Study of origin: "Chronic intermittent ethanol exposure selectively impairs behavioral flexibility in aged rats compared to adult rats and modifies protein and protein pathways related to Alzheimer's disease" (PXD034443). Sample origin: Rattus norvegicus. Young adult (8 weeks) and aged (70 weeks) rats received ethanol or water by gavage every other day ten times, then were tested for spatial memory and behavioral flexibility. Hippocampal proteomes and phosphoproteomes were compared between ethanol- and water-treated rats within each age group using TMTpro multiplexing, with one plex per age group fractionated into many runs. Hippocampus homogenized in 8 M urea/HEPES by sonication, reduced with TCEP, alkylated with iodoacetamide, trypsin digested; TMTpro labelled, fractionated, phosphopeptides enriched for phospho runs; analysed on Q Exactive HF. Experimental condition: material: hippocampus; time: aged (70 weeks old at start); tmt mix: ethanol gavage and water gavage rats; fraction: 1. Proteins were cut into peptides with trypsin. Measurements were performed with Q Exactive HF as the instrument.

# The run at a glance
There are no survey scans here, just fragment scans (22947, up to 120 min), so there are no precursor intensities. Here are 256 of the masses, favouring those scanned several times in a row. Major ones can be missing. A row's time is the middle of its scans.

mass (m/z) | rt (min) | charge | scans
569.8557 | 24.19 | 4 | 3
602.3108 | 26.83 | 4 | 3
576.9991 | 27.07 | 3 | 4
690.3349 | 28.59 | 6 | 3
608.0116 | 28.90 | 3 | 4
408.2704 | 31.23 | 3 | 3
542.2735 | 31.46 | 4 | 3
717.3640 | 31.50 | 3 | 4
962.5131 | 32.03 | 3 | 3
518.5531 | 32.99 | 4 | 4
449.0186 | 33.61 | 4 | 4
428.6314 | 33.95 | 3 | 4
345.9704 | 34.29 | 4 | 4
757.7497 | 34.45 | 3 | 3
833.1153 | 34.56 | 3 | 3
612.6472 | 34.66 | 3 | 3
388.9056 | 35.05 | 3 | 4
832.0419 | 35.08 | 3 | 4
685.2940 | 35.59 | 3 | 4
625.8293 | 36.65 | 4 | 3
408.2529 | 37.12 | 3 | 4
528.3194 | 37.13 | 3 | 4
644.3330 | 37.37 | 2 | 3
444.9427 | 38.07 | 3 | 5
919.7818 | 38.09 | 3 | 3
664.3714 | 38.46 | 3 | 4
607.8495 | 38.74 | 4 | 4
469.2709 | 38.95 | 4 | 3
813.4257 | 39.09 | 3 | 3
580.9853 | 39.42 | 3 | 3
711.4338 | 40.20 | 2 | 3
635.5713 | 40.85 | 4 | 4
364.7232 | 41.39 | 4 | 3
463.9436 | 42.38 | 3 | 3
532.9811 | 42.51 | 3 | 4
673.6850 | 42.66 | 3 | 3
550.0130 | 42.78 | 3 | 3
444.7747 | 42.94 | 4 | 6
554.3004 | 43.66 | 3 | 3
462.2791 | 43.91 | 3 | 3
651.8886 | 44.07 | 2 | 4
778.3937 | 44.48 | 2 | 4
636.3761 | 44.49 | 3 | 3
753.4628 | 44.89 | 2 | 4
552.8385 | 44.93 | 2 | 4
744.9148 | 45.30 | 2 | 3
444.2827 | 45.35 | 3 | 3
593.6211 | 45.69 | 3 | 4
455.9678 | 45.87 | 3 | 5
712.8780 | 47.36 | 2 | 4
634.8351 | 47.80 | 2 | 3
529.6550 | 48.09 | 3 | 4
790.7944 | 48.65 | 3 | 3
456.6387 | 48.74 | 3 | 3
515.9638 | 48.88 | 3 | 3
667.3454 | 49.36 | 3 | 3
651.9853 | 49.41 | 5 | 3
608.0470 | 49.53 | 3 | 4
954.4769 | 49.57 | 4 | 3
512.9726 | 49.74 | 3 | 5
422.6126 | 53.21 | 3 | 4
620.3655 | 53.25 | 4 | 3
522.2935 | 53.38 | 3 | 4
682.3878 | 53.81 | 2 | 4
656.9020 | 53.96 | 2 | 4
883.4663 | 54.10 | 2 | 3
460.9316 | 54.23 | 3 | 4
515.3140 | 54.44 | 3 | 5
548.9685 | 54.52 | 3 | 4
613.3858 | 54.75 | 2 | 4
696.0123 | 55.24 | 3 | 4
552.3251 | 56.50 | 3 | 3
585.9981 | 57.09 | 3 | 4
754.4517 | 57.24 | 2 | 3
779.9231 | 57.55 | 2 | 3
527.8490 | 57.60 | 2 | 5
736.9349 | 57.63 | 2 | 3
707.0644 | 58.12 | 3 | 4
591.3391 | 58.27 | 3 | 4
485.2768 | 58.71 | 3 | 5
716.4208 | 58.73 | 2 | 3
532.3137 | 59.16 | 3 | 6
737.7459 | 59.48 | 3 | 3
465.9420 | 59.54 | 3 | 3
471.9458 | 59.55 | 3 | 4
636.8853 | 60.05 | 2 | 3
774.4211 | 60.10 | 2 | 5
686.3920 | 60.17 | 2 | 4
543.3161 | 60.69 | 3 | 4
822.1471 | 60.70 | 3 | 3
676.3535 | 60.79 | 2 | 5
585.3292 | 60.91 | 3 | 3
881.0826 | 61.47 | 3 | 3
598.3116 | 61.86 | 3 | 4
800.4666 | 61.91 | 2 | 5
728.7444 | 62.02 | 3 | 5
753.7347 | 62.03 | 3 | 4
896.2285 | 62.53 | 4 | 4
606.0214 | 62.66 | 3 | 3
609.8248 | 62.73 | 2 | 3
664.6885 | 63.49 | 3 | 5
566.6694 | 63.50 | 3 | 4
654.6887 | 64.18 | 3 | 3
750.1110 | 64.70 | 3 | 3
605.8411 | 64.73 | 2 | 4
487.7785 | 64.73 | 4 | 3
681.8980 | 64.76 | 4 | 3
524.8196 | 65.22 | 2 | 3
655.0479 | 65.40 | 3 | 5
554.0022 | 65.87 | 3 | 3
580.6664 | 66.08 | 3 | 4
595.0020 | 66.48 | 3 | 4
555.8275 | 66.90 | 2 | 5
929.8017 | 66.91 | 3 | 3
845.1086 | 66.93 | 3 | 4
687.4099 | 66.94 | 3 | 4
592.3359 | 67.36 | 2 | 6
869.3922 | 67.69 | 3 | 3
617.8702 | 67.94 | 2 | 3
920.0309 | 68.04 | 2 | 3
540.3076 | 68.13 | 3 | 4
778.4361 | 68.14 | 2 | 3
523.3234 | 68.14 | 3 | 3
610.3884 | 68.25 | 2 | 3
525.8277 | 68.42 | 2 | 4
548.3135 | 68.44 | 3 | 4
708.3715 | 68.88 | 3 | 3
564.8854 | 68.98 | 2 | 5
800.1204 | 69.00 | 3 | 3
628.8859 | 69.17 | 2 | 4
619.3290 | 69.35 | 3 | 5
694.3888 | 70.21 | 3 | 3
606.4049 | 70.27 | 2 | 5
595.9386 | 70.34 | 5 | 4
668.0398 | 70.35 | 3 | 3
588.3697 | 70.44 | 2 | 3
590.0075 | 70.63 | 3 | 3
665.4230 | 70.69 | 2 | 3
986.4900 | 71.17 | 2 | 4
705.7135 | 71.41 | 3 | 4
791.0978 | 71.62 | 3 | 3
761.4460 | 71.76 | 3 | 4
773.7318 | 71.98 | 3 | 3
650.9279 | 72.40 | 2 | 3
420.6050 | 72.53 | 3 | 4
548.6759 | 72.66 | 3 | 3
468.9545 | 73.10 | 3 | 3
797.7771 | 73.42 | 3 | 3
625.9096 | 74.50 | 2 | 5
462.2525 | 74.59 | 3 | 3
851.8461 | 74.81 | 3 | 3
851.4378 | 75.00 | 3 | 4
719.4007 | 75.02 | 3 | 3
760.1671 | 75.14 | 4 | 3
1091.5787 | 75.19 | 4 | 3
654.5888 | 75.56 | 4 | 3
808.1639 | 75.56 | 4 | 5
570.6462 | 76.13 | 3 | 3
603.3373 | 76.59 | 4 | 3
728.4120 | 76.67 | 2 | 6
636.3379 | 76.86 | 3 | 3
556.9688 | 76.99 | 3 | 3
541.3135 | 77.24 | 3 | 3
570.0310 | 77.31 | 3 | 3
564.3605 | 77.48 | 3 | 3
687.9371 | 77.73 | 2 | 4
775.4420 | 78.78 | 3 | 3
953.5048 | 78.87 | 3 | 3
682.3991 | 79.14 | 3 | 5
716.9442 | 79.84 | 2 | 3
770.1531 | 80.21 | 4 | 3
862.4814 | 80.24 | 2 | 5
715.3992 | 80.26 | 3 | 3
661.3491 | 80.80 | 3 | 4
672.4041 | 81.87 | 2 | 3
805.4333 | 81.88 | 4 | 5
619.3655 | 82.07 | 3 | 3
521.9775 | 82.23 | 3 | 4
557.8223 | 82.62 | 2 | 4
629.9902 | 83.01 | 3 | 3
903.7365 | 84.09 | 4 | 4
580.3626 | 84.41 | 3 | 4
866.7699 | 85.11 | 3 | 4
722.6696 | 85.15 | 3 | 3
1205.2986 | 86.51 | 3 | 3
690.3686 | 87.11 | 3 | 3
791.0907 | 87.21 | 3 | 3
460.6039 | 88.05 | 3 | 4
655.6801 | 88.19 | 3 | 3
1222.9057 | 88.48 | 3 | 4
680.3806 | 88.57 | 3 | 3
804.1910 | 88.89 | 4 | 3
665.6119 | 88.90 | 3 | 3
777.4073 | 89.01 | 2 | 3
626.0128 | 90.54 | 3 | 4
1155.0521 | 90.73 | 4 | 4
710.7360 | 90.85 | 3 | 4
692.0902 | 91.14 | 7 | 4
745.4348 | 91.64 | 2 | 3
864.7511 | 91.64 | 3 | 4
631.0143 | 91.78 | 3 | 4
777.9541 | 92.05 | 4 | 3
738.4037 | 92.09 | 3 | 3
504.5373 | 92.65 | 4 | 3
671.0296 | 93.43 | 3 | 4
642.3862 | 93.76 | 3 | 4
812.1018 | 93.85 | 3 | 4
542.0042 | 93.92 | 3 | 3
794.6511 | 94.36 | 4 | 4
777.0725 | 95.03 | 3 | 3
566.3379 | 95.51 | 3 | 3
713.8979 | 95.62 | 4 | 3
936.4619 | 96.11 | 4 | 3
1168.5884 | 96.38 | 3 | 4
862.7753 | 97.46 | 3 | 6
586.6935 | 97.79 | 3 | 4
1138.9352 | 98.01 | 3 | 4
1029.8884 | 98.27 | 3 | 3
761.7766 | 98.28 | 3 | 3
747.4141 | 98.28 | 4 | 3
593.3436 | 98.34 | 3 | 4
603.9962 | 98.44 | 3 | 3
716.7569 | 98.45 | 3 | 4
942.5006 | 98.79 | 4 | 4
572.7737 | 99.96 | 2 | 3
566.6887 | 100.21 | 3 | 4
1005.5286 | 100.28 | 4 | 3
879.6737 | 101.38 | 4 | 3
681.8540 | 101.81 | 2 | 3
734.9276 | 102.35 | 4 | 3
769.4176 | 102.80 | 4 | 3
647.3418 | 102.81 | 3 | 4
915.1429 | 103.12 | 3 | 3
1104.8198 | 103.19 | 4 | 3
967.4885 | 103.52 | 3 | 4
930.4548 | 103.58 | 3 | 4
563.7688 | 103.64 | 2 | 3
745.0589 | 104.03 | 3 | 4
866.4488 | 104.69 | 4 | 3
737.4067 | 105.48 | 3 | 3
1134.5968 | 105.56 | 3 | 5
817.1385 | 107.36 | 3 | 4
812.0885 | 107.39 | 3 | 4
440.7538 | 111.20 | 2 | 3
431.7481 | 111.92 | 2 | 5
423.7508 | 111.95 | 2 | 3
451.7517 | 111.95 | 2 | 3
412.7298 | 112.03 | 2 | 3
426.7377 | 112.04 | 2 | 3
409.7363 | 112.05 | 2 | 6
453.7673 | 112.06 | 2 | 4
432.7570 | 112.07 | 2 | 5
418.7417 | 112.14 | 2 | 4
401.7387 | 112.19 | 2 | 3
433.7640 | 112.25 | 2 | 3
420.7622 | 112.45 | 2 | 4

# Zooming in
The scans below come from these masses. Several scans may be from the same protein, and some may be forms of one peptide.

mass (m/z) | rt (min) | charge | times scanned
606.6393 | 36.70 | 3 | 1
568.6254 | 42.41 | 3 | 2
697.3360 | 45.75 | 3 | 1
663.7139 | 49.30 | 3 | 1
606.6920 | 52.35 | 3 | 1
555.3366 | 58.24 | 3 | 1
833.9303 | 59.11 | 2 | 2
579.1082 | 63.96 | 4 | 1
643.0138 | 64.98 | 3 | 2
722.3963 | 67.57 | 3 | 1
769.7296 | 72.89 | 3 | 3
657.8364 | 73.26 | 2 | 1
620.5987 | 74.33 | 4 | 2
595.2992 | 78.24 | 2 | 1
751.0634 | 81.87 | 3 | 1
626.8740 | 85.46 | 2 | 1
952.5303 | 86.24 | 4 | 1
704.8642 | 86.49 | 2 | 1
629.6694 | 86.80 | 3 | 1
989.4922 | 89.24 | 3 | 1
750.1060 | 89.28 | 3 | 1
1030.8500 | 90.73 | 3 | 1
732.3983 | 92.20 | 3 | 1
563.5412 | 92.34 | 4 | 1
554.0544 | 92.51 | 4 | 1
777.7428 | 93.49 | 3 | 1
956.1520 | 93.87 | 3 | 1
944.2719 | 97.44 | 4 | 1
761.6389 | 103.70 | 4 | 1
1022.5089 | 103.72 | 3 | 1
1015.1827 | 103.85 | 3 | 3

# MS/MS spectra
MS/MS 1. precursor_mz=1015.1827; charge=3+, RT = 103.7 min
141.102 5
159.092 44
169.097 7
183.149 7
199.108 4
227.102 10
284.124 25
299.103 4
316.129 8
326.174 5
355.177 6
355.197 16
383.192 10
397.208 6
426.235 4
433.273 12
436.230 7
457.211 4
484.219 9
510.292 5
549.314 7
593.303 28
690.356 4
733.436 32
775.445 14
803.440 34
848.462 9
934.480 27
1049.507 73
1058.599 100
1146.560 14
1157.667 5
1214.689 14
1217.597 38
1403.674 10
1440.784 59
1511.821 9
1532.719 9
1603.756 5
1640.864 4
Top candidate: [TMTpro]-QC[Carbamidomethyl]PIMDPAWEAPEGVPIDAIIFGGR, 0.99
Assigned peaks: y(10) = 1058.599, b(6) = 1049.507, y(14) = 1440.784, imm. W = 159.092, b(8) = 1217.597, b(4) = 803.440, y(7) = 733.436, b(2) = 593.303, b(5) = 934.480, internal DPA = 284.124, a(4) = 775.445, b(7) = 1146.560, y(12) = 1214.689, b(1) = 433.273, internal PE = 227.102, internal PEGV = 383.192, b(9) = 1403.674, y(8) = 848.462, y(15) = 1511.821, b(10) = 1532.719, internal PAWE = 484.219, internal WE = 316.129, y(5) = 549.314, internal PA = 169.097, y(4) = 436.230, internal PIDA = 397.208, internal PAW = 355.177, internal PIDAI = 510.292, internal PA-28 = 141.102, b(11) = 1603.756, y(11) = 1157.667, internal PIMD = 457.211, b(3) = 690.356, internal PE-28 = 199.108, y(16) = 1640.864

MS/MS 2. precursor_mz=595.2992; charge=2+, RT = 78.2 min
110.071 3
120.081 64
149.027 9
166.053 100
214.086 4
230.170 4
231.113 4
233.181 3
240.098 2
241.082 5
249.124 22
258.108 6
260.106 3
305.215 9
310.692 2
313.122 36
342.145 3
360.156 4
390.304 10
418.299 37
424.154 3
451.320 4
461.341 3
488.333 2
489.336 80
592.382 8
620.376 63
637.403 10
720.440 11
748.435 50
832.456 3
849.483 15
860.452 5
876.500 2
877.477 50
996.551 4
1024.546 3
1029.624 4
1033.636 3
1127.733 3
Top candidate: [TMTpro]-LAMQEFM[Oxidation], 0.99
Assigned peaks: y(1) = 166.053, b(2) = 489.336, imm. F = 120.081, b(3) = 620.376, b(5) = 877.477, b(4) = 748.435, b(1) = 418.299, y(2) = 313.122, y(2)-64 = 249.124, a(5) = 849.483, a(4) = 720.440, a(1) = 390.304, cleaved tag = 305.215, a(3) = 592.382, internal QE = 258.108, b(5)-17 = 860.452, a(6) = 996.551, b(6) = 1024.546, internal MQ = 260.106, a(2) = 461.341, y(3)-18 = 424.154, internal QE-18 = 240.098

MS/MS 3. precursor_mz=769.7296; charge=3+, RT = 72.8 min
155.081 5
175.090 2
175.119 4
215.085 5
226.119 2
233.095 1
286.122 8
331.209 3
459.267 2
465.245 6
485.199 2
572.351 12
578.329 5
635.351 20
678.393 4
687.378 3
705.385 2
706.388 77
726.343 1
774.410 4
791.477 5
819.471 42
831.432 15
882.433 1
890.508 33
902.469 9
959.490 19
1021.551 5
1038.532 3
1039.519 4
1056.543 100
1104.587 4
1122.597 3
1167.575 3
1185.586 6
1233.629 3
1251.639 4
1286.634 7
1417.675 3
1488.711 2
Top candidate: [TMTpro]-C[Carbamidomethyl]IGAIAMTEPGAGSDLQGVR, 0.99
Assigned peaks: y(11) = 1056.543, b(4) = 706.388, b(5) = 819.471, b(6) = 890.508, b(3) = 635.351, y(10) = 959.490, y(8) = 831.432, y(5) = 572.351, y(9) = 902.469, y(13) = 1286.634, b(1) = 465.245, y(12) = 1185.586, a(5) = 791.477, b(2) = 578.329, internal MT-18 = 215.085, b(7) = 1021.551, internal PG = 155.081, y(11)-17 = 1039.519, a(4) = 678.393, y(1) = 175.119, b(8)-18 = 1104.587, y(7) = 774.410, b(9) = 1251.639, b(8) = 1122.597, y(11)-18 = 1038.532, y(14) = 1417.675, y(6) = 687.378, y(3) = 331.209, y(12)-18 = 1167.575, b(9)-18 = 1233.629, internal PGAGSD = 485.199, internal PGA = 226.119, y(4) = 459.267, y(15) = 1488.711, internal MT = 233.095

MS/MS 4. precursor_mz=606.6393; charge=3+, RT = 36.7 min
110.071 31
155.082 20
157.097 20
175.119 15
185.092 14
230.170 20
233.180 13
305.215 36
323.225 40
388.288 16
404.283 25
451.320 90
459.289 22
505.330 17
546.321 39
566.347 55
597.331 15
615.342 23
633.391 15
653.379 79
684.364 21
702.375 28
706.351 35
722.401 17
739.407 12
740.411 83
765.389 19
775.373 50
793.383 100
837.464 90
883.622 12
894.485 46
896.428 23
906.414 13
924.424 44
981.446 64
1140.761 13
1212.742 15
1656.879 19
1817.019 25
Top candidate: [TMTpro]-PGSC[Carbamidomethyl]SMGPSSDK[TMTpro], 0.99
Assigned peaks: b(5) = 793.383, y(1) = 451.320, y(5) = 837.464, y(4) = 740.411, y(3) = 653.379, b(7) = 981.446, y(2) = 566.347, b(5)-18 = 775.373, y(6) = 894.485, b(6) = 924.424, b(3) = 546.321, cleaved tag = 305.215, b(4) = 706.351, a(6) = 896.428, b(2) = 459.289, internal PS-28 = 157.097, internal GP = 155.082, a(5) = 765.389, y(4)-18 = 722.401, internal PS = 185.092, b(6)-18 = 906.414

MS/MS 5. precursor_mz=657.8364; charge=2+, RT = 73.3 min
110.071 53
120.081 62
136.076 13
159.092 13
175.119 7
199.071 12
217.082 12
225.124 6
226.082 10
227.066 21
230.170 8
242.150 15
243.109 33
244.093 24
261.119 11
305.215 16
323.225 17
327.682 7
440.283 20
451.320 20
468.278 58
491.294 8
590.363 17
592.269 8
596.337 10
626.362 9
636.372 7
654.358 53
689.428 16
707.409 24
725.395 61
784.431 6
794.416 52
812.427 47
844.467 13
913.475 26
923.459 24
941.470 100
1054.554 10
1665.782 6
Top candidate: [TMTpro]-YWASELQN, 0.99
Assigned peaks: b(5) = 941.470, b(3) = 725.395, b(1) = 468.278, b(2) = 654.358, b(4)-18 = 794.416, b(4) = 812.427, y(2)-18 = 243.109, a(5) = 913.475, y(2)-17 = 244.093, b(5)-18 = 923.459, a(1) = 440.283, cleaved tag = 305.215, internal LQ = 242.150, imm. Y = 136.076, imm. W = 159.092, internal SE-18 = 199.071, internal SE = 217.082, y(2) = 261.119, b(6) = 1054.554, a(2) = 626.362, a(4) = 784.431

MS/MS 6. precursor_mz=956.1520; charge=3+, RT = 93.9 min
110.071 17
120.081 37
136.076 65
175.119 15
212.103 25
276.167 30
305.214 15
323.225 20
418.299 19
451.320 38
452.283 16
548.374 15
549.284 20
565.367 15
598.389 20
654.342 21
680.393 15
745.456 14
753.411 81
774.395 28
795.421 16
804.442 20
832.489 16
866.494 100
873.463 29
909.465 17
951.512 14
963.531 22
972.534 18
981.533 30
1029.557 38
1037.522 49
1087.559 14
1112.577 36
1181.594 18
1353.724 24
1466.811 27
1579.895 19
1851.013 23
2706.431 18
Top candidate: [TMTpro]-EDPQVVDATENSNSIMSFFK[TMTpro], 0.99
Assigned peaks: y(1) = 451.320, imm. F = 120.081, b(5) = 873.463, b(4) = 774.395, y(5) = 963.531, b(2) = 549.284, y(2) = 598.389, b(6) = 972.534, y(4) = 832.489, cleaved tag = 305.214, y(3) = 745.456, b(7) = 1087.559

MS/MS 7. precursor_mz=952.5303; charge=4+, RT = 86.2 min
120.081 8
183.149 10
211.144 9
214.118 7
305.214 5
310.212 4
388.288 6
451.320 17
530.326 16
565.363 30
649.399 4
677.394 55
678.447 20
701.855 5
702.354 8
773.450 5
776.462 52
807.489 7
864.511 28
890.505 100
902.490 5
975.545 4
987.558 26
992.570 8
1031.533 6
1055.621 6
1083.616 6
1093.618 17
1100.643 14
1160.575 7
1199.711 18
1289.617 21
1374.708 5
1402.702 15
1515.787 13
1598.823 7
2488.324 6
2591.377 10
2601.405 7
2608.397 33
Top candidate: [TMTpro]-GPAFVNPLVPENK[TMTpro]EEEELITQGELNK[TMTpro], 0.99
Assigned peaks: b(6) = 890.505, b(4) = 677.394, b(5) = 776.462, y(17) = 2608.397, y(2) = 565.363, y(5) = 864.511, b(7) = 987.558, y(3) = 678.447, b(9) = 1199.711, y(7) = 1093.618, y(1) = 451.320, b(3) = 530.326, b(8) = 1100.643, y(17)-17 = 2591.377, internal PL-28 = 183.149, internal PL = 211.144, imm. F = 120.081, y(6) = 992.570, internal VN = 214.118, y(4) = 807.489, b(18) = 2601.405, b(8)-17 = 1083.616, b(17) = 2488.324, internal PENK[TMTpro]EE = 1031.533, cleaved tag = 305.214, internal PENK[TMTpro]E = 902.490, internal PENK[TMTpro] = 773.450, a(4) = 649.399, internal PLV = 310.212, y(6)-17 = 975.545

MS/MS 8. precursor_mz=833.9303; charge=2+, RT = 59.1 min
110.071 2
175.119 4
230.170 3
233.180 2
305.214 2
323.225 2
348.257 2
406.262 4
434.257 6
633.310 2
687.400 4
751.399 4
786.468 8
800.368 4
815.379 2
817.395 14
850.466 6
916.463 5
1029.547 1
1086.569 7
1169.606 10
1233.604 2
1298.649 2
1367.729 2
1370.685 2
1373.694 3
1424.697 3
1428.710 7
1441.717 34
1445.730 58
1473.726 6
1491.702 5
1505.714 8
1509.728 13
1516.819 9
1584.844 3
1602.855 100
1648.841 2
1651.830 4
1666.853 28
Top candidate: [TMTpro]-EM[Oxidation]GIVPSWGGASR, 0.99
Assigned peaks: prec = 1666.853, y(8) = 817.395, y(12)-64 = 1169.606, b(5)-64 = 786.468, y(11) = 1086.569, b(1) = 434.257, b(5) = 850.466, y(9) = 916.463, b(4)-64 = 687.400, b(4) = 751.399, y(1) = 175.119, a(1) = 406.262, y(8)-17 = 800.368, cleaved tag = 305.214, y(12) = 1233.604, y(6) = 633.310, y(10) = 1029.547

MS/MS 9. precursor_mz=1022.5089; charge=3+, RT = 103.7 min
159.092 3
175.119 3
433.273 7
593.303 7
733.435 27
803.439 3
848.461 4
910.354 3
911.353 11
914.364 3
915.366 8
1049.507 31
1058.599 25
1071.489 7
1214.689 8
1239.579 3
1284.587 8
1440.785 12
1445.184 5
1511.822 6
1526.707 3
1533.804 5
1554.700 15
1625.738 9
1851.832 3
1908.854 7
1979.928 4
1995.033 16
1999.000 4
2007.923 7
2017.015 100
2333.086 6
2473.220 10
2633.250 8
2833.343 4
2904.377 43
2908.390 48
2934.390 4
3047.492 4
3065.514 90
Compared with scan 1, this peptide measures about 21.98 Da heavier. Recurring here: that scan's b(2), b(4), y(7), y(8), y(10), y(12), y(14) and y(15). Shifted by that mass: that scan's b(6) to 1071.489, b(8) to 1239.579, b(10) to 1554.700, b(11) to 1625.738.
Top candidate: [TMTpro]-QC[Carbamidomethyl]PIMDPAWEAPEGVPIDAIIFGGR, carrying a sodium ion in place of a proton (+21.982 Da) at an undetermined site, 0.90
Assigned peaks: prec = 3065.514, y(7) = 733.435, y(10) = 1058.599, y(19) = 1995.033, b(10) = 1554.700, y(14) = 1440.785, y(23) = 2473.220, b(11) = 1625.738, y(12) = 1214.689, y(24) = 2633.250, b(14) = 1908.854, b(2) = 593.303, b(1) = 433.273, b(15) = 2007.923, b(6) = 1071.489, y(15) = 1511.822, b(18) = 2333.086, a(15) = 1979.928, y(8) = 848.461, b(13) = 1851.832, a(10) = 1526.707, b(4) = 803.439, b(8) = 1239.579, y(1) = 175.119, imm. W = 159.092

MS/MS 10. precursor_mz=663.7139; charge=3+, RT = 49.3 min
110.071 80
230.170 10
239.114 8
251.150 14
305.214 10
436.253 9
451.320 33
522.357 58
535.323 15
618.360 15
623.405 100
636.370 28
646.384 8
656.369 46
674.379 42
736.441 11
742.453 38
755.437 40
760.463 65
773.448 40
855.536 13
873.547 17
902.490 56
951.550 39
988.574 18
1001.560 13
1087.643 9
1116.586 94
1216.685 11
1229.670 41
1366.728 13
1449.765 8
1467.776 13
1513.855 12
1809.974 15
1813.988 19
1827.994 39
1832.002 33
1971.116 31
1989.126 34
Top candidate: [TMTpro]-GNPTVEVDLHTAK[TMTpro], 0.99
Assigned peaks: y(3) = 623.405, b(8) = 1116.586, imm. H = 110.071, y(4) = 760.463, y(2) = 522.357, b(6) = 902.490, b(4)-18 = 656.369, b(4) = 674.379, b(9) = 1229.670, b(5) = 773.448, b(5)-18 = 755.437, y(4)-18 = 742.453, prec = 1989.126, y(1) = 451.320, y(6) = 988.574, y(5) = 873.547, y(7)-18^2 = 535.323, internal LH = 251.150, b(10) = 1366.728, b(11) = 1467.776, b(7) = 1001.560, y(5)-18 = 855.536, y(11) = 1513.855, y(8) = 1216.685, cleaved tag = 305.214, y(7) = 1087.643, internal HT = 239.114, a(4) = 646.384, b(11)-18 = 1449.765

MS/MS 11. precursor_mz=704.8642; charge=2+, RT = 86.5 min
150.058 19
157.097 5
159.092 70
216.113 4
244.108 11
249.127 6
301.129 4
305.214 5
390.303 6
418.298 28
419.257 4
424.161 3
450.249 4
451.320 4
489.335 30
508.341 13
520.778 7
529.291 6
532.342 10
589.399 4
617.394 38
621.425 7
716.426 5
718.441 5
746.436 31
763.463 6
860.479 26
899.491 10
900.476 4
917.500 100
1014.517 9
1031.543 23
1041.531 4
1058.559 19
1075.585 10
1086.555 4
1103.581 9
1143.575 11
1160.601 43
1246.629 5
Top candidate: [TMTpro]-LAQENGWGVM, 0.99
Assigned peaks: b(6) = 917.500, imm. W = 159.092, b(8) = 1160.601, b(3) = 617.394, b(4) = 746.436, b(2) = 489.335, b(1) = 418.298, b(5) = 860.479, y(1) = 150.058, b(8)-17 = 1143.575, internal GW = 244.108, b(6)-18 = 899.491, a(7) = 1075.585, b(7) = 1103.581, y(2) = 249.127, a(1) = 390.303, a(4) = 718.441, internal GV = 157.097, cleaved tag = 305.214, internal GWG = 301.129, internal GW-28 = 216.113, a(3) = 589.399, b(6)-17 = 900.476, b(7)-17 = 1086.555

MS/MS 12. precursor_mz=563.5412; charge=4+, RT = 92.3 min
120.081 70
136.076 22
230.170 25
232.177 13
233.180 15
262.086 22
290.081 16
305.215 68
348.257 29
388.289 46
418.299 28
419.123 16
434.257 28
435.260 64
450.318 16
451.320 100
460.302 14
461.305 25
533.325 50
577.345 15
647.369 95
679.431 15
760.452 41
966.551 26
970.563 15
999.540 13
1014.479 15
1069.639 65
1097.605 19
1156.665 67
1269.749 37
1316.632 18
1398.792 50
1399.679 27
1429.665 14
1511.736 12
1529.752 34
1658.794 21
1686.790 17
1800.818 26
Top candidate: [TMTpro]-LDNLMLELDGTENK[TMTpro], carrying a calcium ion in place of two protons (+37.947 Da) at an undetermined site, 0.90
Assigned peaks: y(1) = 451.320, b(3) = 647.369, cleaved tag = 305.215, b(2) = 533.325, b(4) = 760.452, b(1) = 418.299, b(9) = 1399.679, b(13) = 1800.818, a(12) = 1658.794, b(12) = 1686.790

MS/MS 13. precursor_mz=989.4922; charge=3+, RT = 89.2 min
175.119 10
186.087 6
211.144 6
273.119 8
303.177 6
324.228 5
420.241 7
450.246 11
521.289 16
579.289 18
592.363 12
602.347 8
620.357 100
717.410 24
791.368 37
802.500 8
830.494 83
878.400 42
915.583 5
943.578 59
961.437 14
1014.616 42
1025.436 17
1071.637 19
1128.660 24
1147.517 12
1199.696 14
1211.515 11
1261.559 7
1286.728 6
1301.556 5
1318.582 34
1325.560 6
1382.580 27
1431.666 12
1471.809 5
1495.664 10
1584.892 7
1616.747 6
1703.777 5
Top candidate: [TMTpro]-DTVPLLAGGASGQLGNWM[Oxidation]SPDEFQR, 0.99
Assigned peaks: b(3) = 620.357, b(5) = 830.494, b(6) = 943.578, y(7) = 878.400, b(7) = 1014.616, y(6) = 791.368, y(11)-64 = 1318.582, y(11) = 1382.580, b(4) = 717.410, b(9) = 1128.660, b(8) = 1071.637, y(4) = 579.289, y(8) = 1025.436, b(2) = 521.289, b(10) = 1199.696, y(8)-64 = 961.437, y(9)-64 = 1147.517, a(3) = 592.363, y(12)-64 = 1431.666, y(9) = 1211.515, y(3) = 450.246, y(1) = 175.119, y(12) = 1495.664, a(5) = 802.500, b(3)-18 = 602.347, internal SGQ = 273.119, b(1) = 420.241, y(10)-64 = 1261.559, b(14) = 1584.892, internal PL = 211.144, y(10) = 1325.560, internal GQ = 186.087, y(2) = 303.177, y(14)-64 = 1616.747, b(11) = 1286.728, y(15)-64 = 1703.777, internal PLL = 324.228, a(6) = 915.583, b(13) = 1471.809

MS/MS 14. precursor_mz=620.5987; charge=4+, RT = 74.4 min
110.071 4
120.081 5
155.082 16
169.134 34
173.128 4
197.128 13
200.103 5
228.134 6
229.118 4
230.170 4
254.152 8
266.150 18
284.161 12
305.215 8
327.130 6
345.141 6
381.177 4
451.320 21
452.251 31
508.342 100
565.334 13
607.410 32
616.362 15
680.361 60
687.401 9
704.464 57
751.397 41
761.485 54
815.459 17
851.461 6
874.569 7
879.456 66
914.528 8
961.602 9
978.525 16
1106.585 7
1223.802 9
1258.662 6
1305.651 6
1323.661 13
Top candidate: [TMTpro]-M[Oxidation]LDAQVQTDPVSIGPVGK[TMTpro], 0.99
Assigned peaks: y(2) = 508.342, b(5) = 879.456, b(3) = 680.361, y(4) = 704.464, y(5) = 761.485, b(4) = 751.397, internal PV-28 = 169.134, y(3) = 607.410, b(1) = 452.251, y(1) = 451.320, internal PVS-18 = 266.150, b(5)-64 = 815.459, b(6) = 978.525, internal GP = 155.082, b(3)-64 = 616.362, internal PV = 197.128, b(2) = 565.334, internal PVS = 284.161, y(7) = 961.602, y(11)^2 = 687.401, internal GPV = 254.152, b(6)-64 = 914.528, cleaved tag = 305.215, b(7) = 1106.585, y(6) = 874.569, b(9)-64 = 1258.662, internal QV = 228.134, internal QTD = 345.141, internal QTD-18 = 327.130, a(5) = 851.461, internal AQ = 200.103, internal LD = 229.118

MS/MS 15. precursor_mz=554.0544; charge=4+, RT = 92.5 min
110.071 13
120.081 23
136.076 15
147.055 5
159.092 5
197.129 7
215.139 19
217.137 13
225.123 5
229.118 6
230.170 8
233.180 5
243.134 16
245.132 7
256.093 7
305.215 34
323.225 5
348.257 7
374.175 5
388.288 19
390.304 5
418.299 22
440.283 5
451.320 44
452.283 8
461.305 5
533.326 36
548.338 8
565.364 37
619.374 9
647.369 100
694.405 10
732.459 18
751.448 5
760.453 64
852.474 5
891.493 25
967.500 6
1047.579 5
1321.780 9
Against scan 12, this peptide measures about 37.95 Da lighter. The peaks in common include scan 12's b(1), b(2), b(3), b(4) and y(1).
Top candidate: [TMTpro]-LDNLMLELDGTENK[TMTpro], 0.99
Assigned peaks: b(3) = 647.369, b(4) = 760.453, y(1) = 451.320, y(2) = 565.364, b(2) = 533.326, cleaved tag = 305.215, b(5) = 891.493, b(1) = 418.299, internal LE-28 = 215.139, a(4) = 732.459, internal LE = 243.134, internal LM-28 = 217.137, y(3) = 694.405, a(3) = 619.374, y(2)-17 = 548.338, internal LM = 245.132, y(6) = 967.500, internal LD = 229.118, internal MLE = 374.175, y(5) = 852.474, a(1) = 390.304, internal LE-18 = 225.123

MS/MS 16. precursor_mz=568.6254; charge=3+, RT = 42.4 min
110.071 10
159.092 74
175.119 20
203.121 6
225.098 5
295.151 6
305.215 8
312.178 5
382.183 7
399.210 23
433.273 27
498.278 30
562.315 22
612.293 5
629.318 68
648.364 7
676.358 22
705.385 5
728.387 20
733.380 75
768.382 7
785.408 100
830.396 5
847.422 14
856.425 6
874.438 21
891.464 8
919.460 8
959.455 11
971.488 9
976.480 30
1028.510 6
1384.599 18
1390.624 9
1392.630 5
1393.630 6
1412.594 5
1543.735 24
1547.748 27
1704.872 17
Top candidate: [TMTpro]-QENGWGVMVSHR, 0.99
Assigned peaks: y(7) = 785.408, b(4) = 733.380, imm. W = 159.092, y(5) = 629.318, y(4) = 498.278, b(6) = 976.480, b(1) = 433.273, y(3) = 399.210, b(2) = 562.315, b(3) = 676.358, y(6) = 728.387, y(1) = 175.119, b(6)-17 = 959.455, imm. H = 110.071, y(8) = 971.488, cleaved tag = 305.215, a(5) = 891.464, b(5) = 919.460, y(3)-17 = 382.183, y(7)-17 = 768.382, a(3) = 648.364, y(9) = 1028.510, y(2)-17 = 295.151, y(2) = 312.178, a(4) = 705.385, internal SH = 225.098, y(5)-17 = 612.293

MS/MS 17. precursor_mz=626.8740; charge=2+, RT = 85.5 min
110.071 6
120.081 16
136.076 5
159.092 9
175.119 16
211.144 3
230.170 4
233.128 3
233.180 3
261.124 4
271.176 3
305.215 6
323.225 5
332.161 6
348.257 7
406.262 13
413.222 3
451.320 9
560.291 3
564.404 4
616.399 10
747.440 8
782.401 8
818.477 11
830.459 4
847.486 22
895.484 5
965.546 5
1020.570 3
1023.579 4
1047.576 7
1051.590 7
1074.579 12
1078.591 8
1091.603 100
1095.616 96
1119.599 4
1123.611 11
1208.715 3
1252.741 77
Top candidate: [TMTpro]-TPLMAFLR, 0.99
Assigned peaks: prec = 1252.741, y(7) = 847.486, imm. F = 120.081, y(1) = 175.119, b(1) = 406.262, b(5) = 818.477, b(3) = 616.399, b(4) = 747.440, cleaved tag = 305.215, b(6) = 965.546, y(7)-17 = 830.459, internal PLMA = 413.222, y(2)-17 = 271.176, internal PLMAF = 560.291

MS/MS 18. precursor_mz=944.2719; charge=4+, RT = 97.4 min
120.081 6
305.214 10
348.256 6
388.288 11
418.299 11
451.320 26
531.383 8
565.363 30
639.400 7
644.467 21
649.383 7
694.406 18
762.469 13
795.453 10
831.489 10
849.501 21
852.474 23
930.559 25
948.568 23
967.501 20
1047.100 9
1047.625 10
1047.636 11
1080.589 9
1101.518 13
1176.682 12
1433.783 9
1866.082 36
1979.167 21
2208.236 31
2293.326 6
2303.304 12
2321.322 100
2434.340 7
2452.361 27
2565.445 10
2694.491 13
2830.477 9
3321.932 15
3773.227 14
Relative to scan 15, this peptide measures about 1560.87 Da heavier. Shared peaks include that scan's b(1), y(1), y(2), y(3), y(5) and y(6). Moved by the same mass: that scan's b(3) to 2208.236 (b(15) here), b(4) to 2321.322 (b(16) here), b(5) to 2452.361 (b(17) here).
Top candidate: [TMTpro]-ISSGLSVVEQEK[TMTpro]LDNLMLELDGTENK[TMTpro], 0.99
Assigned peaks: b(16) = 2321.322, b(12) = 1866.082, b(15) = 2208.236, y(2) = 565.363, b(17) = 2452.361, y(1) = 451.320, b(7)-18 = 930.559, y(5) = 852.474, b(7) = 948.568, b(6) = 849.501, b(13) = 1979.167, y(6) = 967.501, y(3) = 694.406, b(19) = 2694.491, b(5) = 762.469, b(9) = 1176.682, b(16)-18 = 2303.304, b(1) = 418.299, b(8) = 1047.636, b(6)-18 = 831.489, cleaved tag = 305.214, y(4) = 795.453, b(18) = 2565.445, b(11) = 1433.783, y(7) = 1080.589, b(4) = 649.383, b(17)-18 = 2434.340, a(16) = 2293.326

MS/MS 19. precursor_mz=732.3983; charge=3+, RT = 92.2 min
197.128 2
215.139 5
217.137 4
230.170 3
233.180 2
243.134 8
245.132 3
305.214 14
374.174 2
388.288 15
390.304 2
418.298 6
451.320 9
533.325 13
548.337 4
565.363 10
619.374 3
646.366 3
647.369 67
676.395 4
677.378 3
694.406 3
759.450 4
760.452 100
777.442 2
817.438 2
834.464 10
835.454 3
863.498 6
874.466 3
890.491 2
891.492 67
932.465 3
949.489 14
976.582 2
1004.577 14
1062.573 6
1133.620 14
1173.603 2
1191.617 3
Relative to scan 15, the neutral mass is about 18.02 Da lighter. Shared peaks include scan 15's b(1), b(2), b(3), b(4), b(5), y(1), y(2) and y(3). Moved by the same mass: scan 15's y(5) to 834.464, y(6) to 949.489.
Top candidate: [TMTpro]-LDNLMLELDGT[Dehydrated]ENK[TMTpro], 0.90
Assigned peaks: b(4) = 760.452, b(5) = 891.492, b(3) = 647.369, cleaved tag = 305.214, y(6) = 949.489, b(6) = 1004.577, b(7) = 1133.620, b(2) = 533.325, y(5) = 834.464, y(2) = 565.363, y(1) = 451.320, internal LE = 243.134, y(7) = 1062.573, a(5) = 863.498, b(1) = 418.298, internal LE-28 = 215.139, y(2)-17 = 548.337, y(3)-18 = 676.395, internal LM-28 = 217.137, y(3) = 694.406, y(3)-17 = 677.378, a(3) = 619.374, y(8) = 1191.617, y(6)-17 = 932.465, b(5)-17 = 874.466, internal LM = 245.132, y(8)-18 = 1173.603, y(5)-17 = 817.438, a(6) = 976.582, y(4) = 777.442, internal MLE = 374.174, a(1) = 390.304

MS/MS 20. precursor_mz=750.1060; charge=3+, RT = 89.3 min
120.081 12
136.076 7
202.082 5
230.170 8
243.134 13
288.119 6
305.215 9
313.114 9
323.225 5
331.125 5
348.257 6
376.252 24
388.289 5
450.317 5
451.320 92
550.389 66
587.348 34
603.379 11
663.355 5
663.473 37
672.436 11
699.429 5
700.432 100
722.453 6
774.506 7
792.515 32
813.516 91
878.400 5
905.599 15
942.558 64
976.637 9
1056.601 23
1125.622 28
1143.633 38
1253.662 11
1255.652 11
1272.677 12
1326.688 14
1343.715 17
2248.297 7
Top candidate: [TMTpro]-APNILENSEALELVK[TMTpro], 0.99
Assigned peaks: b(4) = 700.432, y(1) = 451.320, b(5) = 813.516, y(2) = 550.389, b(6) = 942.558, b(8) = 1143.633, y(3) = 663.473, b(3) = 587.348, y(4) = 792.515, b(8)-18 = 1125.622, b(1) = 376.252, b(7) = 1056.601, b(10) = 1343.715, y(5) = 905.599, b(10)-17 = 1326.688, internal LE = 243.134, b(9) = 1272.677, a(4) = 672.436, b(9)-17 = 1255.652, cleaved tag = 305.215, y(6) = 976.637, internal ENS-18 = 313.114, prec = 2248.297, y(4)-18 = 774.506, a(1) = 348.257, internal SEA = 288.119, internal ENS = 331.125, internal NS = 202.082

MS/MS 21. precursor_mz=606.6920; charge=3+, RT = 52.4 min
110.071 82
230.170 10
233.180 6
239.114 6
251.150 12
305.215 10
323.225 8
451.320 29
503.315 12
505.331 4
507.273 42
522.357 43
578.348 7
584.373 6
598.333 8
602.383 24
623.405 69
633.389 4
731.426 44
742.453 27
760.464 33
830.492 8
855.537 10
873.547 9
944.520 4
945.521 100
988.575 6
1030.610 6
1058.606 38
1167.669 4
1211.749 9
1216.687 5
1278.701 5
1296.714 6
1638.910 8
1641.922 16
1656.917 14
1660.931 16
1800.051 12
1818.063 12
Compared with scan 10, this peptide measures about 171.07 Da lighter. The peaks in common include that scan's y(1), y(2), y(3), y(4), y(5), y(6) and y(8). Shifted by that mass: scan 10's b(4) to 503.315 (b(2) here), b(5) to 602.383 (b(3) here), b(6) to 731.426 (b(4) here), b(7) to 830.492 (b(5) here), b(8) to 945.521 (b(6) here).
Top candidate: [TMTpro]-PTVEVDLHTAK[TMTpro], 0.99
Assigned peaks: b(6) = 945.521, imm. H = 110.071, y(3) = 623.405, b(4) = 731.426, y(2) = 522.357, b(7) = 1058.606, y(4) = 760.464, y(1) = 451.320, y(4)-18 = 742.453, b(3) = 602.383, b(2) = 503.315, internal LH = 251.150, prec = 1818.063, cleaved tag = 305.215, y(5)-18 = 855.537, y(5) = 873.547, b(5) = 830.492, b(8)^2 = 598.333, a(7) = 1030.610, b(9) = 1296.714, b(3)-18 = 584.373, y(6) = 988.575, internal HT = 239.114, y(8) = 1216.687, b(9)-18 = 1278.701, y(2)-17 = 505.331

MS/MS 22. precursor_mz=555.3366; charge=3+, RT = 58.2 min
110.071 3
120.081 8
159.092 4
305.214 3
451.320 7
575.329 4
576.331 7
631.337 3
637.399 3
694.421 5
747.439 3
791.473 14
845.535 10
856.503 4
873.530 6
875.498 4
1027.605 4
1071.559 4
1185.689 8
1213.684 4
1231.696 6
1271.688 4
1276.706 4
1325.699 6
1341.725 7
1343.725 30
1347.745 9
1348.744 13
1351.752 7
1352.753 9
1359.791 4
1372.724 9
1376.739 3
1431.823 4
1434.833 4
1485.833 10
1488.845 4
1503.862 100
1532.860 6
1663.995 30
Top candidate: [TMTpro]-MRPALPGWK[TMTpro], 0.85; alternatively none of these, 0.15
Assigned peaks: prec = 1663.995, y(4) = 791.473, a(5) = 845.535, a(8) = 1185.689, y(1) = 451.320, b(5) = 873.530, y(3) = 694.421, b(5)-17 = 856.503, imm. W = 159.092, b(7) = 1027.605, b(8) = 1213.684, b(2)-17 = 575.329, cleaved tag = 305.214, y(2) = 637.399

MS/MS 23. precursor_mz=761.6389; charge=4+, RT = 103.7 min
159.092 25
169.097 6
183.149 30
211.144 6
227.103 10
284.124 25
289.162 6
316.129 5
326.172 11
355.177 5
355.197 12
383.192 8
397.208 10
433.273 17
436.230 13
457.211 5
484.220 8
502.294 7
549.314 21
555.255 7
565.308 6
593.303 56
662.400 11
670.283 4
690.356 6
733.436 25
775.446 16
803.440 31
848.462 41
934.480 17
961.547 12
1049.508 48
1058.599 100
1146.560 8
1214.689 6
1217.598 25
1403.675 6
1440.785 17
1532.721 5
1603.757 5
Same neutral mass as scan 1, in a different charge state and at about the same time. Recurring here: that scan's b(11), y(4), y(5), y(7), y(8), y(10), y(12) and y(14).
Top candidate: [TMTpro]-QC[Carbamidomethyl]PIMDPAWEAPEGVPIDAIIFGGR, 0.99
Assigned peaks: y(10) = 1058.599, b(2) = 593.303, b(6) = 1049.508, y(8) = 848.462, b(4) = 803.440, internal PI-28 = 183.149, imm. W = 159.092, internal DPA = 284.124, y(7) = 733.436, b(8) = 1217.598, y(5) = 549.314, b(5) = 934.480, b(1) = 433.273, y(14) = 1440.785, a(4) = 775.446, y(4) = 436.230, y(9) = 961.547, internal PID = 326.172, y(6) = 662.400, internal PE = 227.103, internal PIDA = 397.208, internal PAWE = 484.220, b(7) = 1146.560, internal PEGV = 383.192, internal PAWEA = 555.255, a(2) = 565.308, internal PA = 169.097, b(9) = 1403.675, b(3) = 690.356, y(12) = 1214.689, internal PI = 211.144, y(3) = 289.162, b(10) = 1532.721, internal PAW = 355.177, internal WE = 316.129, b(11) = 1603.757, internal PIMD = 457.211

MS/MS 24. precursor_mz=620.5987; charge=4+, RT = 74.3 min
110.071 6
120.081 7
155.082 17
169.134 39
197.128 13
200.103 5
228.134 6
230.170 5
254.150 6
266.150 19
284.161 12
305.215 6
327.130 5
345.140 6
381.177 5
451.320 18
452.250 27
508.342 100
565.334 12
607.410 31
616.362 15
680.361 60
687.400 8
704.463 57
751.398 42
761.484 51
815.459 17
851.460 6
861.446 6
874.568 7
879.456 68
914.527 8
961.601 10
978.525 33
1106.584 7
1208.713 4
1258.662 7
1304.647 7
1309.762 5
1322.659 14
The same precursor as scan 14 and at about the same time. Recurring here: that scan's y(1), y(2), y(3), y(4), y(5), y(6), y(7) and y(11)^2.
Top candidate: [TMTpro]-M[Oxidation]LDAQVQTDPVSIGPVGK[TMTpro], 0.99
Assigned peaks: y(2) = 508.342, b(5) = 879.456, b(3) = 680.361, y(4) = 704.463, y(5) = 761.484, b(4) = 751.398, internal PV-28 = 169.134, b(6) = 978.525, y(3) = 607.410, b(1) = 452.250, internal PVS-18 = 266.150, y(1) = 451.320, internal GP = 155.082, b(5)-64 = 815.459, b(3)-64 = 616.362, b(9) = 1322.659, internal PV = 197.128, b(2) = 565.334, internal PVS = 284.161, y(7) = 961.601, y(11)^2 = 687.400, b(6)-64 = 914.527, b(7) = 1106.584, b(9)-64 = 1258.662, b(9)-18 = 1304.647, y(6) = 874.568, cleaved tag = 305.215, internal GPV = 254.150, internal QV = 228.134, a(5) = 851.460, internal QTD = 345.140, b(5)-18 = 861.446, internal AQ = 200.103, internal QTD-18 = 327.130

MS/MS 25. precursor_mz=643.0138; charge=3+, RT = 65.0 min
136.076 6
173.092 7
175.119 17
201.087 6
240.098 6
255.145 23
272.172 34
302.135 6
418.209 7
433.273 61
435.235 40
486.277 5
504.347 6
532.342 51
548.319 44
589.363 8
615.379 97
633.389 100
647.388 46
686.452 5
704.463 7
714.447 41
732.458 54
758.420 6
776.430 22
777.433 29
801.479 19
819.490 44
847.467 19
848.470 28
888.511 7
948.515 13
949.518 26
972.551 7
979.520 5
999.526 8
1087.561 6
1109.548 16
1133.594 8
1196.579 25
Top candidate: [TMTpro]-QVTVSC[Carbamidomethyl]TAEVLYPR, 0.99
Assigned peaks: b(3) = 633.389, b(3)-18 = 615.379, b(1) = 433.273, b(4) = 732.458, b(2) = 532.342, y(5) = 647.388, b(5) = 819.490, y(4) = 548.319, b(4)-18 = 714.447, y(3) = 435.235, y(2) = 272.172, y(2)-17 = 255.145, y(6) = 776.430, b(5)-18 = 801.479, y(7) = 847.467, y(1) = 175.119, y(8) = 948.515, b(8)-18 = 1133.594, y(3)-17 = 418.209, a(4) = 704.463, internal TA = 173.092, a(2) = 504.347, internal AE = 201.087, y(6)-18 = 758.420, imm. Y = 136.076, internal TAE = 302.135, b(6) = 979.520

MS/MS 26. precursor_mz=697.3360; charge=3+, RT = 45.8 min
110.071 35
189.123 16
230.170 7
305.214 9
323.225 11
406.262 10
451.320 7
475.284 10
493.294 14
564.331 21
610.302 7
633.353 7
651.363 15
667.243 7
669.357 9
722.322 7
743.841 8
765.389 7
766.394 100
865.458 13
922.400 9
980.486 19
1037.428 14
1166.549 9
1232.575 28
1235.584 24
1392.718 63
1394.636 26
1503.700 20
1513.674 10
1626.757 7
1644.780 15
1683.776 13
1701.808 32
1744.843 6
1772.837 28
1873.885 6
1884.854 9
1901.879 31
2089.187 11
Top candidate: [TMTpro]-TSASDVDADNNHLGAEVA, 0.99
Assigned peaks: b(5) = 766.394, imm. H = 110.071, b(14) = 1701.808, b(16) = 1901.879, b(15) = 1772.837, b(11) = 1394.636, b(3) = 564.331, b(7) = 980.486, y(2) = 189.123, b(4) = 651.363, b(13) = 1644.780, b(2) = 493.294, b(6) = 865.458, b(14)-18 = 1683.776, b(12)-18 = 1513.674, b(1) = 406.262, b(2)-18 = 475.284, b(9) = 1166.549, b(16)-17 = 1884.854, cleaved tag = 305.214, b(4)-18 = 633.353, b(13)-18 = 1626.757, a(15) = 1744.843, a(16) = 1873.885

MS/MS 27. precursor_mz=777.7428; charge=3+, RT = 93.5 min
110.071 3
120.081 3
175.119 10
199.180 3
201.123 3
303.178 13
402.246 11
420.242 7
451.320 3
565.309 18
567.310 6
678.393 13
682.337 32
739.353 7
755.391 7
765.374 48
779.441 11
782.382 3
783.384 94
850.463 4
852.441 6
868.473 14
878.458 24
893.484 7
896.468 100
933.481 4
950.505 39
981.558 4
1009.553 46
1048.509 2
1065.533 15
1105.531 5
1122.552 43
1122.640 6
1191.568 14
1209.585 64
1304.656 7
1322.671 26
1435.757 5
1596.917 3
Top candidate: [TMTpro]-DFDTLLLSGDGNTLYVGAR, 0.99
Assigned peaks: b(5) = 896.468, b(4) = 783.384, y(12) = 1209.585, b(4)-18 = 765.374, b(6) = 1009.553, y(11) = 1122.552, y(9) = 950.505, b(3) = 682.337, y(13) = 1322.671, b(5)-18 = 878.458, y(5) = 565.309, y(10) = 1065.533, y(12)-18 = 1191.568, a(5) = 868.473, y(3) = 303.178, y(6) = 678.393, y(7) = 779.441, y(4) = 402.246, y(1) = 175.119, b(1) = 420.242, y(13)-18 = 1304.656, y(8) = 893.484, a(4) = 755.391, b(2) = 567.310, b(7) = 1122.640, y(14) = 1435.757, y(11)-17 = 1105.531, y(9)-17 = 933.481, a(6) = 981.558, imm. F = 120.081, internal LS = 201.123, y(10)-17 = 1048.509

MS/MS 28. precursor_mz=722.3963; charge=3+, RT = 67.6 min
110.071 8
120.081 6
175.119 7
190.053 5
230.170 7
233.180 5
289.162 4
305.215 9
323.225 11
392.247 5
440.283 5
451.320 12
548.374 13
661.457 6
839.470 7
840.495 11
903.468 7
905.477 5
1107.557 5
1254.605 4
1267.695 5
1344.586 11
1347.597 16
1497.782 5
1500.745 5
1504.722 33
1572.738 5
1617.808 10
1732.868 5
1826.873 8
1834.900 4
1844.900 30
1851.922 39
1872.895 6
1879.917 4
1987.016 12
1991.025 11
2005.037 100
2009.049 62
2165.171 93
Top candidate: [TMTpro]-SYLTEQVNQDLPK[TMTpro], carrying a sodium ion in place of a proton (+21.982 Da) at an undetermined site, 0.40; alternatively none of these, 0.60
Assigned peaks: prec = 2165.171, b(10) = 1504.722, y(2) = 548.374, y(1) = 451.320, b(11) = 1617.808, cleaved tag = 305.215, y(3) = 661.457, y(8) = 1267.695, b(1) = 392.247, y(10) = 1497.782

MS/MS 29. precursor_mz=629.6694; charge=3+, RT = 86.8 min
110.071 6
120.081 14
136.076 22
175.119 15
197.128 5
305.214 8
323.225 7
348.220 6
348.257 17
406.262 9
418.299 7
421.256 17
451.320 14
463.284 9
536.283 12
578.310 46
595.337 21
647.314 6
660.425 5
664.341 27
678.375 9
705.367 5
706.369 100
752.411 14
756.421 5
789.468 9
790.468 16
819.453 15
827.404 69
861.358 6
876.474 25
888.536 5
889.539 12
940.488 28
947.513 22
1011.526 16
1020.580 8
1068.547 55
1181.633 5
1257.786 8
Top candidate: [TMTpro]-TGDQLGALYQDFVR, 0.99
Assigned peaks: b(4) = 706.369, y(6) = 827.404, y(9) = 1068.547, b(3) = 578.310, y(7) = 940.488, y(5) = 664.341, b(6) = 876.474, imm. Y = 136.076, b(7) = 947.513, y(3) = 421.256, y(8) = 1011.526, b(5) = 819.453, y(1) = 175.119, imm. F = 120.081, y(4) = 536.283, b(1) = 406.262, b(2) = 463.284, a(4) = 678.375, cleaved tag = 305.214, y(5)-17 = 647.314, y(10) = 1181.633

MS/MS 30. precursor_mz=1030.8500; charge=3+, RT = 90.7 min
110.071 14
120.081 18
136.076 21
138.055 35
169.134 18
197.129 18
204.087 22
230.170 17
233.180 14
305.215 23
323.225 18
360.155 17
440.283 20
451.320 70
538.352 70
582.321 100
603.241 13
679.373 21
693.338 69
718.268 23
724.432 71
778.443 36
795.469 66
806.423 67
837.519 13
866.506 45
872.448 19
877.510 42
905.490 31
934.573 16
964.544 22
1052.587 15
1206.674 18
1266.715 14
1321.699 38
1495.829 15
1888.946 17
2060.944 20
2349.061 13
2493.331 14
Top candidate: [TMTpro]-NYPVVSIEDPFDQDDWAAWSK[TMTpro], 0.99
Assigned peaks: b(2) = 582.321, y(3) = 724.432, y(2) = 538.352, y(1) = 451.320, y(4) = 795.469, y(5) = 866.506, b(5) = 877.510, b(9) = 1321.699, b(4) = 778.443, cleaved tag = 305.215, internal PFDQDD = 718.268, b(6) = 964.544, b(3) = 679.373, imm. Y = 136.076, b(8) = 1206.674, internal PV = 197.129, internal PV-28 = 169.134, imm. F = 120.081, internal DPF = 360.155, y(6) = 1052.587, internal PFDQD = 603.241
Apparently also in the isolation window: [TMTpro]-SDADLVGGGEDGDDYDDDDYDDIDSDRFPVNK[TMTpro] (4+), giving b(4) = 693.338, b(5) = 806.423, b(6) = 905.490, y(8) = 1266.715

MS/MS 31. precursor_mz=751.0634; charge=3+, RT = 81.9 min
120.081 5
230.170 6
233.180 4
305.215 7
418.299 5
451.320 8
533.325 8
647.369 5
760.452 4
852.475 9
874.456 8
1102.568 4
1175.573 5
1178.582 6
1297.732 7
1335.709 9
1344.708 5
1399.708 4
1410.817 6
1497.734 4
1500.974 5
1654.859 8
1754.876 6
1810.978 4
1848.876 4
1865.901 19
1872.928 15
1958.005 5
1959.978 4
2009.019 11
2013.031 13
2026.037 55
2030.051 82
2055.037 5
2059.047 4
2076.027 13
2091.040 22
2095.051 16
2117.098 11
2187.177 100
Top candidate: [TMTpro]-LDNLM[Oxidation]LELDGTENK[TMTpro] with a sodium ion in place of a proton (+21.982 Da) (unlocalised), 0.40; alternatively none of these, 0.60
Assigned peaks: b(9)-64 = 1335.709, y(5) = 852.475, y(12)-64 = 1654.859, y(1) = 451.320, b(2) = 533.325, cleaved tag = 305.215, b(3) = 647.369, b(1) = 418.299, y(7) = 1102.568, b(9) = 1399.708, b(4) = 760.452

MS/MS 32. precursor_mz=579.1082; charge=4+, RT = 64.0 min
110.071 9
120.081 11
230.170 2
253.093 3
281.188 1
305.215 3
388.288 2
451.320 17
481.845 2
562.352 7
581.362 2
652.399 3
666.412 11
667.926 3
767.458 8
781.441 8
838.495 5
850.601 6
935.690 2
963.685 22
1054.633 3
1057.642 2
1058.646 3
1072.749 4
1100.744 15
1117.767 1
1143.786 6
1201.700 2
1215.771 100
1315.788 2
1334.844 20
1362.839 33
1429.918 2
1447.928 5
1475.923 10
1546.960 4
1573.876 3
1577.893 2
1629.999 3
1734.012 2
Top candidate: [TMTpro]-K[TMTpro]LLHN[Deamidated]FLATSQK[TMTpro], 0.99
Assigned peaks: b(5) = 1215.771, b(6) = 1362.839, b(3) = 963.685, a(6) = 1334.844, y(1) = 451.320, b(4) = 1100.744, y(3) = 666.412, imm. F = 120.081, b(7) = 1475.923, imm. H = 110.071, y(4) = 767.458, y(2)-17 = 562.352, b(2) = 850.601, a(7) = 1447.928, y(5) = 838.495, b(8) = 1546.960, a(4) = 1072.749, b(9)-18 = 1629.999, internal HN[Deamidated] = 253.093, cleaved tag = 305.215, a(3) = 935.690

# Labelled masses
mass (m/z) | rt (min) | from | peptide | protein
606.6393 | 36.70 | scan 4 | [TMTpro]-PGSC[Carbamidomethyl]SMGPSSDK[TMTpro] | Sema4a
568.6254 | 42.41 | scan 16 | [TMTpro]-QENGWGVMVSHR | Eno2
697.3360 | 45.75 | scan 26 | [TMTpro]-TSASDVDADNNHLGAEVA | Sema4a
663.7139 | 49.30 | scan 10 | [TMTpro]-GNPTVEVDLHTAK[TMTpro] | Eno2 (or a close relative)
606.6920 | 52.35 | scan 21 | [TMTpro]-PTVEVDLHTAK[TMTpro] | Eno2 (or a close relative)
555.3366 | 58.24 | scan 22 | [TMTpro]-MRPALPGWK[TMTpro] | Pck2
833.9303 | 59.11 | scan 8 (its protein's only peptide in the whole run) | [TMTpro]-EM[Oxidation]GIVPSWGGASR | Echdc1 (rests on one peptide)
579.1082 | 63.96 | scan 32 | [TMTpro]-K[TMTpro]LLHN[Deamidated]FLATSQK[TMTpro] | Acot9
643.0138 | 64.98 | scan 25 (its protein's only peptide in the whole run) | [TMTpro]-QVTVSC[Carbamidomethyl]TAEVLYPR | Lxn (rests on one peptide)
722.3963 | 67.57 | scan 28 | [TMTpro]-SYLTEQVNQDLPK[TMTpro] with a sodium ion in place of a proton (+21.982 Da); the site is not settled (only a guess) | Pck2, if the peptide is right
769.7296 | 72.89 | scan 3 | [TMTpro]-C[Carbamidomethyl]IGAIAMTEPGAGSDLQGVR | Acadl
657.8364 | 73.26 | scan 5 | [TMTpro]-YWASELQN | Acadl
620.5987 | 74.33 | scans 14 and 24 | [TMTpro]-M[Oxidation]LDAQVQTDPVSIGPVGK[TMTpro] | Bcas1
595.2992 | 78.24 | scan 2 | [TMTpro]-LAMQEFM[Oxidation] | Eno2 (or a close relative)
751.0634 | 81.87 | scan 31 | [TMTpro]-LDNLM[Oxidation]LELDGTENK[TMTpro] with a sodium ion in place of a proton (+21.982 Da); the site is not settled (only a guess) | Eno2, if the peptide is right
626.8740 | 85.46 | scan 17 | [TMTpro]-TPLMAFLR | Bcas1
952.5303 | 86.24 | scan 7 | [TMTpro]-GPAFVNPLVPENK[TMTpro]EEEELITQGELNK[TMTpro] | Acot9
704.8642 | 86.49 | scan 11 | [TMTpro]-LAQENGWGVM | Eno2
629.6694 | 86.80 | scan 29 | [TMTpro]-TGDQLGALYQDFVR | Eno2
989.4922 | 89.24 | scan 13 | [TMTpro]-DTVPLLAGGASGQLGNWM[Oxidation]SPDEFQR | Pck2
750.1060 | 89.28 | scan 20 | [TMTpro]-APNILENSEALELVK[TMTpro] | Eno2
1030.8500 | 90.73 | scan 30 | [TMTpro]-NYPVVSIEDPFDQDDWAAWSK[TMTpro] | Eno2
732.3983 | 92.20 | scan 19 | [TMTpro]-LDNLMLELDGT[Dehydrated]ENK[TMTpro] | Eno2
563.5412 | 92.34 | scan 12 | [TMTpro]-LDNLMLELDGTENK[TMTpro] plus a calcium ion in place of two protons (+37.947 Da), site not determined | Eno2
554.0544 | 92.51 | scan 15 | [TMTpro]-LDNLMLELDGTENK[TMTpro] | Eno2
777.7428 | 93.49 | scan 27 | [TMTpro]-DFDTLLLSGDGNTLYVGAR | Sema4a
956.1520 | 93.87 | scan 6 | [TMTpro]-EDPQVVDATENSNSIMSFFK[TMTpro] | Bcas1
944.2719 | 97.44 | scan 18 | [TMTpro]-ISSGLSVVEQEK[TMTpro]LDNLMLELDGTENK[TMTpro] | Eno2
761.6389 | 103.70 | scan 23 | [TMTpro]-QC[Carbamidomethyl]PIMDPAWEAPEGVPIDAIIFGGR | Pck2
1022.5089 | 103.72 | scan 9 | [TMTpro]-QC[Carbamidomethyl]PIMDPAWEAPEGVPIDAIIFGGR and a sodium ion in place of a proton (+21.982 Da), position not fixed by the fragments | Pck2
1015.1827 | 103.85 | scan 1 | [TMTpro]-QC[Carbamidomethyl]PIMDPAWEAPEGVPIDAIIFGGR | Pck2

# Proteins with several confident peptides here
- Scans 1, 9, 13, 22 and 23: 3 peptides of Phosphoenolpyruvate carboxykinase [GTP], mitochondrial (Pck2, F1LQJ7). These scans cover residues 145-169, 341-349 and 457-481 of its 667 residues. Scan 28 may belong here too.
- Scans 2, 10, 11, 12, 15, 16, 18, 19, 20, 21, 29 and 30: 10 peptides of Gamma-enolase (Eno2, P07323). These scans cover residues 16-28, 78-103, 163-169, 214-228, 272-306 and 359-372 of its 434 residues. 3 of the peptides could also come from a close relative. Scan 31 may belong here too.
- Scans 3 and 5: 2 peptides of Long-chain specific acyl-CoA dehydrogenase, mitochondrial (Acadl, P15650). These scans cover residues 166-185 and 370-377 of its 430 residues.
- Scans 4, 26 and 27: 3 peptides of Semaphorin-4A (Sema4a, A6J676). These scans cover residues 65-83, 378-389 and 745-762 of its 762 residues.
- Scans 6, 14, 17 and 24: 3 peptides of Breast carcinoma-amplified sequence 1 homolog (Bcas1, Q3ZB98). These scans cover residues 273-292, 441-448 and 570-587 of its 589 residues.
- Scans 7 and 32: 2 peptides of Acyl-CoA thioesterase 9 (Acot9, F7ETS0). These scans cover residues 64-75 and 218-243 of its 445 residues.